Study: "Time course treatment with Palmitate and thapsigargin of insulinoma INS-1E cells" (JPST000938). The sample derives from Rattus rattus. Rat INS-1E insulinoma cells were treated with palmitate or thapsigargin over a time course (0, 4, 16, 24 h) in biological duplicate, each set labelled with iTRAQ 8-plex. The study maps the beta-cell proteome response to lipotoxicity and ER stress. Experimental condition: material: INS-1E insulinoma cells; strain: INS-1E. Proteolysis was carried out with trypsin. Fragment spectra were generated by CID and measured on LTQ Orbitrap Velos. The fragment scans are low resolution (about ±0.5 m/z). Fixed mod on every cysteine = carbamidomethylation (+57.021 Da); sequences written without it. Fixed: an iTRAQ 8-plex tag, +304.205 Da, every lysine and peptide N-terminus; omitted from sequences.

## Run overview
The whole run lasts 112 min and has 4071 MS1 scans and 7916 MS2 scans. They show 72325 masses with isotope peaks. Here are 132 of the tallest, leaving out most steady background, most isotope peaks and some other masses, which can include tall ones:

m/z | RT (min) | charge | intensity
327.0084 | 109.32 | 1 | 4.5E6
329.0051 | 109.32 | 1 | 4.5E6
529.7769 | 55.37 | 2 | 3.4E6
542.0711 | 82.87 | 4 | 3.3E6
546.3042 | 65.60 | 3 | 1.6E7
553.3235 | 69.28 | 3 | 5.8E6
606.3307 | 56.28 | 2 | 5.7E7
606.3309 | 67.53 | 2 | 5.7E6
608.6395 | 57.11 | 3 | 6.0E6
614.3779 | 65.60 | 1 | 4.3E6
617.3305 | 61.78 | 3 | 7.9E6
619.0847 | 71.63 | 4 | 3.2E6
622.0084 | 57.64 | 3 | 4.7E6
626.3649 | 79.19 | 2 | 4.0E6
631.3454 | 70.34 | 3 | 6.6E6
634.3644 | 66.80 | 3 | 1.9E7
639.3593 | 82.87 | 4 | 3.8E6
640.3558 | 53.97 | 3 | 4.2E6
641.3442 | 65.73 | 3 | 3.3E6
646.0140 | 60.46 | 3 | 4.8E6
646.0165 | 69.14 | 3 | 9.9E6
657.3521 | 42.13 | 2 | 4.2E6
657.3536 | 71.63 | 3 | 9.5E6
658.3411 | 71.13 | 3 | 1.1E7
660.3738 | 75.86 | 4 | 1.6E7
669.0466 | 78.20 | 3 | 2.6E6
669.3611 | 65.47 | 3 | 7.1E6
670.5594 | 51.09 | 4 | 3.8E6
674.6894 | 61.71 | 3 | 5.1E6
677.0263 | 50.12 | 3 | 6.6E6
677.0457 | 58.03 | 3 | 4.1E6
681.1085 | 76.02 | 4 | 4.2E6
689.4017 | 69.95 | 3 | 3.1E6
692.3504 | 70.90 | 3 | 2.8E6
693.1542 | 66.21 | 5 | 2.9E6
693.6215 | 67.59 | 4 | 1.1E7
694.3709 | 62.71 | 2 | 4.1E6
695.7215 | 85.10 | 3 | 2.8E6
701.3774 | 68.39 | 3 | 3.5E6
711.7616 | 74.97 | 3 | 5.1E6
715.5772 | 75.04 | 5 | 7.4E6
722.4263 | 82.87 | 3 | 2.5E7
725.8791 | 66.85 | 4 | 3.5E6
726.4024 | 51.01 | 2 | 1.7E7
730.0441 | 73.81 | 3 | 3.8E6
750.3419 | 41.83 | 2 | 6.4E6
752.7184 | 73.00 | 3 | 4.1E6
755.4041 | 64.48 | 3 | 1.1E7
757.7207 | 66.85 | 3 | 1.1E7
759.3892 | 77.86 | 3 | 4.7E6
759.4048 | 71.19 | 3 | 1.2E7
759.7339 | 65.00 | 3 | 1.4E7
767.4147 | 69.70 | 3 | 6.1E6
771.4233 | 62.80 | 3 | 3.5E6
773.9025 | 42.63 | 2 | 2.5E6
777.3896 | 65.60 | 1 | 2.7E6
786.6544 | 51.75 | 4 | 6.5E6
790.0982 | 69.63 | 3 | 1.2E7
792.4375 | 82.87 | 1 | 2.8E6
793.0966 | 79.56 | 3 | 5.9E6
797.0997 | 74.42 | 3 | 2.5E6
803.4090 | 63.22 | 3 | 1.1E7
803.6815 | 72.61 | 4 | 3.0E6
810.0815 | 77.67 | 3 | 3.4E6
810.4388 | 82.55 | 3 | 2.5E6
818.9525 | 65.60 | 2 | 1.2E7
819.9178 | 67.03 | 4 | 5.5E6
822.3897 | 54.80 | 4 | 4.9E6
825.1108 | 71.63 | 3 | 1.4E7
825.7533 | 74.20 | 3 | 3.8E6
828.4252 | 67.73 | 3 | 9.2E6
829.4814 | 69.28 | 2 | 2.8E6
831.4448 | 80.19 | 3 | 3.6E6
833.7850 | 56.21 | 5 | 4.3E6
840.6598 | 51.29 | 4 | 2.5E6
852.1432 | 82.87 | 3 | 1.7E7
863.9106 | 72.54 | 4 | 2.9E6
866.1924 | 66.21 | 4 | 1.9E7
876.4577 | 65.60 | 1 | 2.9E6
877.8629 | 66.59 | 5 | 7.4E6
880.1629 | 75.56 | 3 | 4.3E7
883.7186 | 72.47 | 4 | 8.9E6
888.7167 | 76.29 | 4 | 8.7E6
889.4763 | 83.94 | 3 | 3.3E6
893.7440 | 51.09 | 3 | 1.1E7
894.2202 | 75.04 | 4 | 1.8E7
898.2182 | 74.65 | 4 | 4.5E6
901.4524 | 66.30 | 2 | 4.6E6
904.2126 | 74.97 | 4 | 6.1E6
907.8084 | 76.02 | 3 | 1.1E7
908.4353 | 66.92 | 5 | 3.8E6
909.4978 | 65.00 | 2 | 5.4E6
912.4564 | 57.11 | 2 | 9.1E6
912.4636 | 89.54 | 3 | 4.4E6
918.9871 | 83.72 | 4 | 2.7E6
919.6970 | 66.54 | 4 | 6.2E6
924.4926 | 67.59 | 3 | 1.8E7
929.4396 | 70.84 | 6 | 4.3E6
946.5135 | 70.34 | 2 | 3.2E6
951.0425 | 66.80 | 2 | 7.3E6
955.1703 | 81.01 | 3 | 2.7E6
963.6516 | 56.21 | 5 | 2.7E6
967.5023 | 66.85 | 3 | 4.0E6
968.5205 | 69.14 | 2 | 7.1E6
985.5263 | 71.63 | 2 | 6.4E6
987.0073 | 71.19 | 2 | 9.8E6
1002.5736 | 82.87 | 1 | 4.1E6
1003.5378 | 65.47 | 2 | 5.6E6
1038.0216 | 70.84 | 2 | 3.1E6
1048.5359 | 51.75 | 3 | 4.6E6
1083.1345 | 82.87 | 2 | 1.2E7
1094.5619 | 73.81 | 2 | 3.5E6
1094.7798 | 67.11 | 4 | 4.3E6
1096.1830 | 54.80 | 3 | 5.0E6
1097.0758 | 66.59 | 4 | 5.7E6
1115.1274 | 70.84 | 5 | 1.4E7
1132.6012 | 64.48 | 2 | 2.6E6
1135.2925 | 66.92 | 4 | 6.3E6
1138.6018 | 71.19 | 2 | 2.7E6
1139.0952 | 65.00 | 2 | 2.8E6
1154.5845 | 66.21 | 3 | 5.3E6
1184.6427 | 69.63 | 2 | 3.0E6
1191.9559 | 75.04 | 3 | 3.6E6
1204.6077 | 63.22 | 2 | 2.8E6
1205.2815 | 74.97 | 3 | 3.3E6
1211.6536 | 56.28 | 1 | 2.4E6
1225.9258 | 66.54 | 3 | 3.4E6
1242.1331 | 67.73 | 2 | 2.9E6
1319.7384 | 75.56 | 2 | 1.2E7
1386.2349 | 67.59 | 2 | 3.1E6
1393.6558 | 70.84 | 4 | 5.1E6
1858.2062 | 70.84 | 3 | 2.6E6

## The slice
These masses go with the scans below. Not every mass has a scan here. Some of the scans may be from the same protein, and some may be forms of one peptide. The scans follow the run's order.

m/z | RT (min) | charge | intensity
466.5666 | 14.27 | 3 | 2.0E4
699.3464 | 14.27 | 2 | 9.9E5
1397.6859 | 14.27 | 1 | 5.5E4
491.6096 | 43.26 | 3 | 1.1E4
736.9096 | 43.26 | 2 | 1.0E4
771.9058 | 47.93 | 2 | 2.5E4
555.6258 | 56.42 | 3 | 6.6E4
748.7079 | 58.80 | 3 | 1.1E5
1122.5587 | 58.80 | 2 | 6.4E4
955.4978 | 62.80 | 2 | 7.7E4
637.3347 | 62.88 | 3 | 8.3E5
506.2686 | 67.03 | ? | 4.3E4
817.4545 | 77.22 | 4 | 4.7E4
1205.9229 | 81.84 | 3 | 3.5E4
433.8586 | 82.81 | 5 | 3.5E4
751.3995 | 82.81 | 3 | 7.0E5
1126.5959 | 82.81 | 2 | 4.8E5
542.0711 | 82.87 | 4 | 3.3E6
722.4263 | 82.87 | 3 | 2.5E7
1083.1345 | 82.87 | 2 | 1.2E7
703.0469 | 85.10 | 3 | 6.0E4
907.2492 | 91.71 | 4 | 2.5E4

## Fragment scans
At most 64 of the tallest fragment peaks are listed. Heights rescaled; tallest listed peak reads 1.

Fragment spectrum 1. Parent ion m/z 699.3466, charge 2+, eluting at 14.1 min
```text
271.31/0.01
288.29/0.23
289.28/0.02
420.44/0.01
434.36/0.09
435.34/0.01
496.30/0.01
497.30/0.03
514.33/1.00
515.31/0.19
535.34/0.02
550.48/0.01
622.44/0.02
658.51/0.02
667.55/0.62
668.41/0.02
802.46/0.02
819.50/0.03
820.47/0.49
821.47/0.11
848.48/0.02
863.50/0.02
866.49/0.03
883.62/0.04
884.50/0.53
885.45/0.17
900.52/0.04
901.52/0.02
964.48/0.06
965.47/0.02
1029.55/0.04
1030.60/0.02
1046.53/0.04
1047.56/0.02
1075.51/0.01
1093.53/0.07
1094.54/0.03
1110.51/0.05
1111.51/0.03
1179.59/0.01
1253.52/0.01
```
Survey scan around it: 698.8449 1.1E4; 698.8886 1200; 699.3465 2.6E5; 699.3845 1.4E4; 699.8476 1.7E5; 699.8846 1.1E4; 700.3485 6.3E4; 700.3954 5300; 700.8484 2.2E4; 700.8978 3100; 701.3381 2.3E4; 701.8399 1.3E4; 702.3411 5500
Sequence: ETSM[Oxidation]DPELR, 99%
Fragment ions: 288.29 y2, 434.36 b1, 435.34 b1 isotope, 496.30 y4-H2O, 497.30 y4-NH3, 514.33 y4, 515.31 y4 isotope, 535.34 b2, 866.49 b5-H2O, 884.50 b5, 885.45 b5 isotope, 964.48 y8, 965.47 y8 isotope, 1093.53 b7-NH3, 1094.54 b7-NH3 isotope, 1110.51 b7, 1111.51 b7 isotope

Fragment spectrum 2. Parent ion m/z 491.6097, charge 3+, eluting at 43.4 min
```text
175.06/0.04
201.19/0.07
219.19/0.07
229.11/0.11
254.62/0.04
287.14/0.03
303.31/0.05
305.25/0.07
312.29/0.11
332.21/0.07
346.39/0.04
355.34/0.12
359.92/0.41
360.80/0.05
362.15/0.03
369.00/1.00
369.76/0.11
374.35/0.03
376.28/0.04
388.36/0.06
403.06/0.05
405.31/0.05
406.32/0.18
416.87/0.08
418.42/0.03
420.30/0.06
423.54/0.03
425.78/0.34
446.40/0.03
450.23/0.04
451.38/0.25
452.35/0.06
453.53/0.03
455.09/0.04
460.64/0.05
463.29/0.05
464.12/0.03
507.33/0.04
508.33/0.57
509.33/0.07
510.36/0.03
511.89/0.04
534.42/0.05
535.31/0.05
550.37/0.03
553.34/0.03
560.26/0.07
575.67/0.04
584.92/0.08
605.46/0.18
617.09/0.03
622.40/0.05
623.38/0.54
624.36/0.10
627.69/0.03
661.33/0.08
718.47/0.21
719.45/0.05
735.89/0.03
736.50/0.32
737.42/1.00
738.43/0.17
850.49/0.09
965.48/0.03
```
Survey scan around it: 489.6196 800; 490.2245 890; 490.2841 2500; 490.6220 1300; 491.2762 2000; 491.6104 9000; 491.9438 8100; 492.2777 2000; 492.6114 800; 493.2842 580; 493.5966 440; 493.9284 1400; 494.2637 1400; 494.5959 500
Sequence: TEW[Oxidation]LDGK, 90%
Fragment ions: 312.29 y3 2+, 359.92 y4-H2O 2+, 369.00 y4 2+, 406.32 b1, 416.87 b4-H2O 2+, 425.78 b4 2+, 451.38 y1, 452.35 y1 isotope, 507.33 a2, 508.33 y2, 509.33 y2 isotope, 511.89 b6 2+, 534.42 y6 2+, 605.46 y3-H2O, 623.38 y3, 624.36 y3 isotope, 718.47 y4-H2O, 736.50 y4, 737.42 b3, 738.43 b3 isotope, 850.49 b4, 965.48 b5

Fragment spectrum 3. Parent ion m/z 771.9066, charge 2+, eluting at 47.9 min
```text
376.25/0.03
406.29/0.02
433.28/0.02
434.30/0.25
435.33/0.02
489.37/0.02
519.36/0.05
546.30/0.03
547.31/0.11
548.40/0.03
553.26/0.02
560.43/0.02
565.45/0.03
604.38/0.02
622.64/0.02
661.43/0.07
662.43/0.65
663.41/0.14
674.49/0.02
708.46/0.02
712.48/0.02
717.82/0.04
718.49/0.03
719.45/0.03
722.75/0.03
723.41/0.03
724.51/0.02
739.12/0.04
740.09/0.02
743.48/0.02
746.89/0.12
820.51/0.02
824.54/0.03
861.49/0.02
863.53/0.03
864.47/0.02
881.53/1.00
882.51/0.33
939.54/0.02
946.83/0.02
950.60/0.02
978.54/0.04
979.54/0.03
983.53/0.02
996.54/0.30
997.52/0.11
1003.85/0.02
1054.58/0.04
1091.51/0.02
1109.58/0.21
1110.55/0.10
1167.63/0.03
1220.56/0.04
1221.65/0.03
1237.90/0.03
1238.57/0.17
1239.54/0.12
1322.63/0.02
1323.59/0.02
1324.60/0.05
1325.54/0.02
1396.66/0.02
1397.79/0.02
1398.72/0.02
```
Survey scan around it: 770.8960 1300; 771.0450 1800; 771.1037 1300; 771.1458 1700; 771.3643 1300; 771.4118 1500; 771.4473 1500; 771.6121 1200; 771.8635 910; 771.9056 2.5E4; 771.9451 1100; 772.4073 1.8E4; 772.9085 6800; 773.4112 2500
Sequence: ELN[Deamidated]GTYAISGGR, 99%
Fragment ions: 376.25 y4, 406.29 a1, 434.30 b1, 435.33 b1 isotope, 489.37 y5, 519.36 a2, 547.31 b2, 548.40 b2 isotope, 560.43 y6, 662.43 b3, 663.41 b3 isotope, 719.45 b4, 723.41 y7, 820.51 b5, 824.54 y8, 863.53 y9-H2O, 881.53 y9, 882.51 y9 isotope, 978.54 y10-H2O, 983.53 b6, 996.54 y10, 997.52 y10 isotope, 1054.58 b7, 1109.58 y11, 1110.55 y11 isotope, 1167.63 b8

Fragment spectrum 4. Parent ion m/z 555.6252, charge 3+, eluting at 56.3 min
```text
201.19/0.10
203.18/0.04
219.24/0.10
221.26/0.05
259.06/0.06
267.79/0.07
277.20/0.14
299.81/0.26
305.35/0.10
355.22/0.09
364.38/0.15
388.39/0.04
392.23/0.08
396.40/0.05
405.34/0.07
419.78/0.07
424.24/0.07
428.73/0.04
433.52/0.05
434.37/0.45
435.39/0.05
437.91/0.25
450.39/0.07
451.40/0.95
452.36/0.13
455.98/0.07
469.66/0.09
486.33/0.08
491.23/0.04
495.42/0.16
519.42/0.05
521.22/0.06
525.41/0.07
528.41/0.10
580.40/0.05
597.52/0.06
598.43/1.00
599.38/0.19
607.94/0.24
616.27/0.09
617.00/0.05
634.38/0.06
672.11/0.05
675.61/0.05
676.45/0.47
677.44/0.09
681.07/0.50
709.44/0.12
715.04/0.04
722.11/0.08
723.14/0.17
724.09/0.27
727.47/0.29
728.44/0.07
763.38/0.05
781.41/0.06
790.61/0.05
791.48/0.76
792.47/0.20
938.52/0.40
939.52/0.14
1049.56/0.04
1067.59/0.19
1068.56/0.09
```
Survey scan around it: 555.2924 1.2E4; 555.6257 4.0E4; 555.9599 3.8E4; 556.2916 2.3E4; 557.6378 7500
Sequence: ELEDFEM[Oxidation]K, 99%
Fragment ions: 299.81 y2 2+, 364.38 y3 2+, 396.40 b4 2+, 434.37 b1, 435.39 b1 isotope, 437.91 y4 2+, 451.40 y1, 452.36 y1 isotope, 469.66 b5 2+, 486.33 y5-H2O 2+, 495.42 y5 2+, 519.42 a2, 525.41 b6-H2O 2+, 580.40 y2-H2O, 598.43 y2, 599.38 y2 isotope, 616.27 y7 2+, 676.45 b3, 677.44 b3 isotope, 709.44 y3-H2O, 727.47 y3, 728.44 y3 isotope, 791.48 b4, 792.47 b4 isotope, 938.52 b5, 939.52 b5 isotope, 1049.56 b6-H2O, 1067.59 b6, 1068.56 b6 isotope

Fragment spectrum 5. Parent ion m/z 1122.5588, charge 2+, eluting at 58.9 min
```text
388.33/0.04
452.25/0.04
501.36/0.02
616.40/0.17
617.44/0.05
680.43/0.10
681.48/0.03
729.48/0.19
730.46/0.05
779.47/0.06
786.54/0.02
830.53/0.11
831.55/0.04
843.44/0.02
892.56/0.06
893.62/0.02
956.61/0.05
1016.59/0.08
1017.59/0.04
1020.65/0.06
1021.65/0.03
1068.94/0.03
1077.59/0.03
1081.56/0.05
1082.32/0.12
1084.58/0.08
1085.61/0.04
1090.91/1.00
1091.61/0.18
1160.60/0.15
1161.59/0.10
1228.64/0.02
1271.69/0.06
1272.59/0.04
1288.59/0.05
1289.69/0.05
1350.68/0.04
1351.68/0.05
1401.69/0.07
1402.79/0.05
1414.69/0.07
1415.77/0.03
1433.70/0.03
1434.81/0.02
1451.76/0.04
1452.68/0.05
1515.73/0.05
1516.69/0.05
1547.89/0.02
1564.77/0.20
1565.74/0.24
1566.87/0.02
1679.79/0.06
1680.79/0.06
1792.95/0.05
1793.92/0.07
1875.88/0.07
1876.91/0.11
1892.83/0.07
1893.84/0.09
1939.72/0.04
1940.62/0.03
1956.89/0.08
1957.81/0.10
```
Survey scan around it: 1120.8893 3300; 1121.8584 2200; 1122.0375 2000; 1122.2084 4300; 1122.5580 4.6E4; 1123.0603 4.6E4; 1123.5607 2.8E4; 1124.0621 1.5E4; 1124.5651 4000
Sequence: M[Oxidation]LDYLQGSGETPQTDIR, 99%
Fragment ions: 452.25 b1, 680.43 b3, 681.48 b3 isotope, 729.48 y6, 730.46 y6 isotope, 830.53 y7, 831.55 y7 isotope, 843.44 b4, 956.61 b5, 1016.59 y9, 1017.59 y9 isotope, 1084.58 b6, 1160.60 y11, 1161.59 y11 isotope, 1228.64 b8, 1271.69 y12-NH3, 1272.59 y12-NH3 isotope, 1288.59 y12, 1289.69 y12 isotope, 1401.69 y13, 1402.79 y13 isotope, 1414.69 b10, 1415.77 b10 isotope, 1515.73 b11, 1516.69 b11 isotope, 1547.89 y14-NH3, 1564.77 y14, 1565.74 y14 isotope, 1679.79 y15, 1680.79 y15 isotope, 1792.95 y16, 1956.89 b15, 1957.81 b15 isotope

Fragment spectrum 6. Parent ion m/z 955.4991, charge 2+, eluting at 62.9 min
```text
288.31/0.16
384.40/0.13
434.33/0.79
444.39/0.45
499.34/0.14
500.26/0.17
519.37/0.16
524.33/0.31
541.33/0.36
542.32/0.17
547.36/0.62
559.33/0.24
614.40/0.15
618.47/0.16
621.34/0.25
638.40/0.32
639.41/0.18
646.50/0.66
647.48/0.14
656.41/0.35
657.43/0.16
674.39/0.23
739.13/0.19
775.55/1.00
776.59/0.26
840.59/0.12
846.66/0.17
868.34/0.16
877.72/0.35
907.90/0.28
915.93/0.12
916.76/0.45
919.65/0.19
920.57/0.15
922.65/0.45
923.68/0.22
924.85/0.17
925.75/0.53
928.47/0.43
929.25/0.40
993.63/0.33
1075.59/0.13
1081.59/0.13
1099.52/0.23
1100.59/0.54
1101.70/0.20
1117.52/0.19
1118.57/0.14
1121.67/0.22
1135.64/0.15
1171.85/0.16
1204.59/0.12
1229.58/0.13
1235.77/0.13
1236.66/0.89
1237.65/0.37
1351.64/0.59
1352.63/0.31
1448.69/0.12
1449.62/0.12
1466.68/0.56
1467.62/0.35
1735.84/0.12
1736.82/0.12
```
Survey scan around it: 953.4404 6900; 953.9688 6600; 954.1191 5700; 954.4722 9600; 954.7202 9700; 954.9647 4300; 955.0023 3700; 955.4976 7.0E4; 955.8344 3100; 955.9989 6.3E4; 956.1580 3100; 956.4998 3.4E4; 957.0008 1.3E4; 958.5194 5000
Sequence: ELVEFAQDDDRLR, 99%
Fragment ions: 288.31 y2, 434.33 b1, 444.39 y3, 519.37 a2, 547.36 b2, 559.33 y4, 618.47 a3, 646.50 b3, 647.48 b3 isotope, 656.41 y5-H2O, 674.39 y5, 739.13 y12 2+, 775.55 b4, 776.59 b4 isotope, 922.65 b5, 923.68 b5 isotope, 993.63 b6, 1117.52 y9-H2O, 1121.67 b7, 1135.64 y9, 1236.66 b8, 1237.65 b8 isotope, 1351.64 b9, 1352.63 b9 isotope, 1448.69 b10-H2O, 1466.68 b10, 1467.62 b10 isotope, 1735.84 b12, 1736.82 b12 isotope

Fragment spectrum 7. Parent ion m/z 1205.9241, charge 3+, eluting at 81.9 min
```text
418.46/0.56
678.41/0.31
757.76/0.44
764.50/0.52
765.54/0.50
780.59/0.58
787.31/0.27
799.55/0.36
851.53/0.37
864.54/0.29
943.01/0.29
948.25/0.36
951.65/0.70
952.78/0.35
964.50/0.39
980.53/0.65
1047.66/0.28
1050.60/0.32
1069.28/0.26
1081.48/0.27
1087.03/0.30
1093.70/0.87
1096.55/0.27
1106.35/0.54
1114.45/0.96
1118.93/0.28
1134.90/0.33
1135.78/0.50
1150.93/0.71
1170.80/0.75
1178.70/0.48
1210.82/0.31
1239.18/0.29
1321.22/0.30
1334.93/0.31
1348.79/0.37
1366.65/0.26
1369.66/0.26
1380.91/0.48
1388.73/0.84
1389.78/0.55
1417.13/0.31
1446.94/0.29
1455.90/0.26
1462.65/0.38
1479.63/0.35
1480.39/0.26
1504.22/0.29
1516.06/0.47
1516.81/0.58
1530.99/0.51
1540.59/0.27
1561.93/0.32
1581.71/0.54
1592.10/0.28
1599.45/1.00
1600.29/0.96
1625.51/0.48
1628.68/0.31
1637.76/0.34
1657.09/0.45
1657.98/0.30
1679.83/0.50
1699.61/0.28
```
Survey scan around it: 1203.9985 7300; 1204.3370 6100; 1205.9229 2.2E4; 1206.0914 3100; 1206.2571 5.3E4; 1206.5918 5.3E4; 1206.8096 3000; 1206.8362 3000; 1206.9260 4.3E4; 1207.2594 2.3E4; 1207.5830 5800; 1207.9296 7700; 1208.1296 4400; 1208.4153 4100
Sequence: no reliable match

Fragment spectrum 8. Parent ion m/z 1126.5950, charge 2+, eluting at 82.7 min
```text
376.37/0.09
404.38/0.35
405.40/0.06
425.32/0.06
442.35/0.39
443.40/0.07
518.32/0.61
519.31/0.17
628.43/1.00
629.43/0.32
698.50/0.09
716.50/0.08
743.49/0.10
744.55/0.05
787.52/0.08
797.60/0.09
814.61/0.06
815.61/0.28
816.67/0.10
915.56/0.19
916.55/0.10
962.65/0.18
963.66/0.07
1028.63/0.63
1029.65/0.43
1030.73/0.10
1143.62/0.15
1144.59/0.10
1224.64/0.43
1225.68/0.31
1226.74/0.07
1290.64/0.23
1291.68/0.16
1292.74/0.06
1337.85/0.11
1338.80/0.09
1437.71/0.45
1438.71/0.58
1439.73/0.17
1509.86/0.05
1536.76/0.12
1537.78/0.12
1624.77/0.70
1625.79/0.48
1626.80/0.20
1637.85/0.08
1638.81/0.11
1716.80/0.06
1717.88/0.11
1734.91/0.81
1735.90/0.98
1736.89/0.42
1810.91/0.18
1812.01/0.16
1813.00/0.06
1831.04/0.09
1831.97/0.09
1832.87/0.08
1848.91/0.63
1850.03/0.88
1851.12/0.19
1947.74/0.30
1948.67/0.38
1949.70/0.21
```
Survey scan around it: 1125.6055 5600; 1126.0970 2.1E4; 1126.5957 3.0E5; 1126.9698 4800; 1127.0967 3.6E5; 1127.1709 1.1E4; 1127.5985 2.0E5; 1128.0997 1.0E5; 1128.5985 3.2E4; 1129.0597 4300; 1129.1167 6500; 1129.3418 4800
Sequence: VNPTVFFDITADGEPLGR, 99%
Fragment ions: 376.37 a1, 404.38 b1, 405.40 b1 isotope, 425.32 y4-NH3, 442.35 y4, 443.40 y4 isotope, 518.32 b2, 519.31 b2 isotope, 628.43 y6, 629.43 y6 isotope, 698.50 b4-H2O, 716.50 b4, 743.49 y7, 744.55 y7 isotope, 787.52 a5, 797.60 b5-H2O, 814.61 y8, 815.61 b5, 816.67 b5 isotope, 915.56 y9, 916.55 y9 isotope, 962.65 b6, 963.66 b6 isotope, 1028.63 y10, 1029.65 y10 isotope, 1143.62 y11, 1144.59 y11 isotope, 1224.64 b8, 1225.68 b8 isotope, 1290.64 y12, 1291.68 y12 isotope, 1337.85 b9, 1338.80 b9 isotope, 1437.71 y13, 1438.71 b10, 1439.73 b10 isotope, 1509.86 b11, 1536.76 y14, 1537.78 y14 isotope, 1624.77 b12, 1625.79 b12 isotope, 1637.85 y15, 1716.80 y16-H2O, 1717.88 y16-NH3, 1734.91 y16, 1735.90 y16 isotope, 1810.91 b14, 1812.01 b14 isotope, 1831.04 y17-H2O, 1831.97 y17-H2O isotope, 1848.91 y17, 1850.03 y17 isotope

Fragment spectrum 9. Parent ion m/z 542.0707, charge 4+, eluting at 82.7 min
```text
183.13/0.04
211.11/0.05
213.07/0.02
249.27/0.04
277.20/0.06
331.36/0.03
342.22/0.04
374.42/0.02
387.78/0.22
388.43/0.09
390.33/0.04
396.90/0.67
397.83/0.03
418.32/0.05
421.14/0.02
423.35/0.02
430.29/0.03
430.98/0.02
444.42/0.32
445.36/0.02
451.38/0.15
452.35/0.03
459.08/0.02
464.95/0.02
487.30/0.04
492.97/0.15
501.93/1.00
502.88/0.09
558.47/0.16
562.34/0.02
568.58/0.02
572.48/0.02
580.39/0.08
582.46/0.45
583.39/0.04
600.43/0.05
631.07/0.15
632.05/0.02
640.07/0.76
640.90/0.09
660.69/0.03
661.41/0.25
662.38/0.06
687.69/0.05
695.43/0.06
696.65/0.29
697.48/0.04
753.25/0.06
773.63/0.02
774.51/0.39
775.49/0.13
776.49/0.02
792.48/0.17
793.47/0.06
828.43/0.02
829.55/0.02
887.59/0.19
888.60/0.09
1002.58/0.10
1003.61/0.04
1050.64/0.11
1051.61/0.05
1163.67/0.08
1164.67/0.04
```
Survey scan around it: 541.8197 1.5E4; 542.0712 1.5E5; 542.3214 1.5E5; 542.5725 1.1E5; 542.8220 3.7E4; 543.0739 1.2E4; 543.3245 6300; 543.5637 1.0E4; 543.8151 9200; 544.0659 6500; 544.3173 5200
Sequence: LDQLIYIPLPDEK, 99%
Fragment ions: 387.78 b4 2+ or y4-H2O 2+, 390.33 a1, 396.90 y4 2+, 418.32 b1, 444.42 b5 2+, 451.38 y1, 452.35 y1 isotope, 492.97 y6-H2O 2+, 501.93 y6 2+, 558.47 y7 2+, 580.39 y2, 582.46 b7 2+, 631.07 b8 2+ or y8-H2O 2+, 640.07 y8 2+, 661.41 b3, 662.38 b3 isotope, 695.43 y3, 696.65 y9 2+, 753.25 y10 2+, 774.51 b4, 792.48 y4, 887.59 b5, 888.60 b5 isotope, 1002.58 y6, 1003.61 y6 isotope, 1050.64 b6, 1051.61 b6 isotope, 1163.67 b7, 1164.67 b7 isotope

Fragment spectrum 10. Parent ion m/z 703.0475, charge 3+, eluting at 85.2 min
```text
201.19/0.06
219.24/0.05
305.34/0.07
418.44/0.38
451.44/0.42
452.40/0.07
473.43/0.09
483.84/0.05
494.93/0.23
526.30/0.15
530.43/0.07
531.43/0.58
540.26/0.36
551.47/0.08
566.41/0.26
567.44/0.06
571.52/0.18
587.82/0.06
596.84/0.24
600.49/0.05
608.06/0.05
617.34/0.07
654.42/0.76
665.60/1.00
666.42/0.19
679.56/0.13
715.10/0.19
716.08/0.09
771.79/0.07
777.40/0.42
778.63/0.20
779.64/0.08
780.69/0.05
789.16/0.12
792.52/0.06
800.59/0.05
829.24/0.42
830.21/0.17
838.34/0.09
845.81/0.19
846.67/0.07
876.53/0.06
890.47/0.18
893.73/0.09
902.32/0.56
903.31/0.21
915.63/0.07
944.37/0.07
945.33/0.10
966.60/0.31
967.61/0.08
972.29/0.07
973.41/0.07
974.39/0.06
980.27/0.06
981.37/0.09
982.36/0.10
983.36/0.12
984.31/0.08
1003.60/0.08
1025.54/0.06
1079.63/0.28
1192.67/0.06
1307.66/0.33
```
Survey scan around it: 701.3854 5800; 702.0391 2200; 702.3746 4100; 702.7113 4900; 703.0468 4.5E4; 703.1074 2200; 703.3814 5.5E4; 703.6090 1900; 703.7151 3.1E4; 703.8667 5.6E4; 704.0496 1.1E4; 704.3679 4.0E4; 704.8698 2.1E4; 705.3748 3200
Sequence: LICCDILDVLDK and a sodium ion in place of a proton (+21.982 Da), position not fixed by the fragments, 90%
Fragment ions: 418.44 b1, 451.44 y1, 452.40 y1 isotope, 531.43 b2 or b6-H2O 2+, 540.26 b6 2+, 566.41 y2, 567.44 y2 isotope, 571.52 y7 2+, 596.84 b7 2+, 665.60 b8 2+, 679.56 y3, 715.10 b9 2+, 771.79 b10 2+, 778.63 y4, 779.64 y4 isotope, 789.16 y10 2+, 829.24 b11 2+, 845.81 y11 2+, 915.63 y5, 966.60 b5, 967.61 b5 isotope, 1079.63 b6, 1192.67 b7

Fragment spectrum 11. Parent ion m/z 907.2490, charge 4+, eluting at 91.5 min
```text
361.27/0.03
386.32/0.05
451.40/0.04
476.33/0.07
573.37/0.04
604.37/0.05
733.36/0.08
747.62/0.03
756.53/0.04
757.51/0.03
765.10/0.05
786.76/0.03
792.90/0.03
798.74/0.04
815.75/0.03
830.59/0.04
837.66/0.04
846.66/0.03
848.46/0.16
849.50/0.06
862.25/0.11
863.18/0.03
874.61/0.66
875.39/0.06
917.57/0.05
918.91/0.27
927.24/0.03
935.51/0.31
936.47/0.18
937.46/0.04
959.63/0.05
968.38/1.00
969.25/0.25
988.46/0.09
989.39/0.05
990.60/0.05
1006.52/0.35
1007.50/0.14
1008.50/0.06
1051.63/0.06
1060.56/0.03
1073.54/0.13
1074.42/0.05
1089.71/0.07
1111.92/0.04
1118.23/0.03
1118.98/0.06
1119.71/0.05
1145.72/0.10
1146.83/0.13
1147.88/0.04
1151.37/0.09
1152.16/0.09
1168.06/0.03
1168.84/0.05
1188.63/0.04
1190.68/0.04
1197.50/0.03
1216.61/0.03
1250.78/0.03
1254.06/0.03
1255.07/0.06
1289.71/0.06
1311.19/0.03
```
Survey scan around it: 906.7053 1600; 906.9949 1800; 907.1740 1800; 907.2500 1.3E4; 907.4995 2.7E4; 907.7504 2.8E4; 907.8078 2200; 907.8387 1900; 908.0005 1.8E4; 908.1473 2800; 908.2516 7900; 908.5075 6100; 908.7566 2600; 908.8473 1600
Sequence: VLELDSVKTEIVPLFTNLASDEQDSVR, 99%
Fragment ions: 361.27 y3, 476.33 y4, 604.37 y5, 733.36 y6, 848.46 y7, 849.50 y7 isotope, 862.25 b10 2+, 874.61 b5, 935.51 y8, 936.47 y8 isotope, 968.38 b12 2+, 988.46 y9-H2O, 989.39 y9-H2O isotope, 1006.52 y9, 1007.50 y9 isotope, 1073.54 b14 2+, 1119.71 y10, 1146.83 b15 2+, 1216.61 y11-NH3

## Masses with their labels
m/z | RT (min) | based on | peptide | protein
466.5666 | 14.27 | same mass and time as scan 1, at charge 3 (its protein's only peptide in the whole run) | ETSM[Oxidation]DPELR | Spr (rests on one peptide)
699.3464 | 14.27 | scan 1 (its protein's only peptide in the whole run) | ETSM[Oxidation]DPELR | Spr (rests on one peptide)
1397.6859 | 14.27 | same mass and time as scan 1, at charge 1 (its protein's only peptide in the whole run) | ETSM[Oxidation]DPELR | Spr (rests on one peptide)
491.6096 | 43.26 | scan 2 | TEW[Oxidation]LDGK | Ppia
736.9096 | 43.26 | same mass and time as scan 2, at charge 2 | TEW[Oxidation]LDGK | Ppia
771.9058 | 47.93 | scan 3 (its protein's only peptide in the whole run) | ELN[Deamidated]GTYAISGGR | Syk (rests on one peptide)
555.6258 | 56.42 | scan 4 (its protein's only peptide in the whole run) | ELEDFEM[Oxidation]K | Abcf2 (rests on one peptide)
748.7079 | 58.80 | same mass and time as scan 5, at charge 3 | M[Oxidation]LDYLQGSGETPQTDIR | Ganab
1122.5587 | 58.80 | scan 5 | M[Oxidation]LDYLQGSGETPQTDIR | Ganab
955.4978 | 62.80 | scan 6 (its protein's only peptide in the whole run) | ELVEFAQDDDRLR | Clint1 (rests on one peptide)
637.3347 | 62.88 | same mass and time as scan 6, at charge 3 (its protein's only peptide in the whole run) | ELVEFAQDDDRLR | Clint1 (rests on one peptide)
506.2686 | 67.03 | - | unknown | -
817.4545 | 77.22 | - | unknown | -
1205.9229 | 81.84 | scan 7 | unknown | -
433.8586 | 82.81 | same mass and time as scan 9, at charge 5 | LDQLIYIPLPDEK | Vcp
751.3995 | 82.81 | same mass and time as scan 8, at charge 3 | VNPTVFFDITADGEPLGR | Ppia
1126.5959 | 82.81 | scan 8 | VNPTVFFDITADGEPLGR | Ppia
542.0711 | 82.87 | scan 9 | LDQLIYIPLPDEK | Vcp
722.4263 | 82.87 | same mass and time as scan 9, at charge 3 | LDQLIYIPLPDEK | Vcp
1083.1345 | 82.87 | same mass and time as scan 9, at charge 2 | LDQLIYIPLPDEK | Vcp
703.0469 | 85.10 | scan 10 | LICCDILDVLDK + a sodium ion in place of a proton (+21.982 Da) (site open) | Ywhae
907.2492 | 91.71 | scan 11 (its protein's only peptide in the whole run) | VLELDSVKTEIVPLFTNLASDEQDSVR | Ppp2r1b (rests on one peptide)

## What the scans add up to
- Scans 2 and 8: 2 peptides of Peptidyl-prolyl cis-trans isomerase A (Ppia, P10111, Rattus norvegicus). These scans cover residues 2-19 and 119-125 of its 164 residues.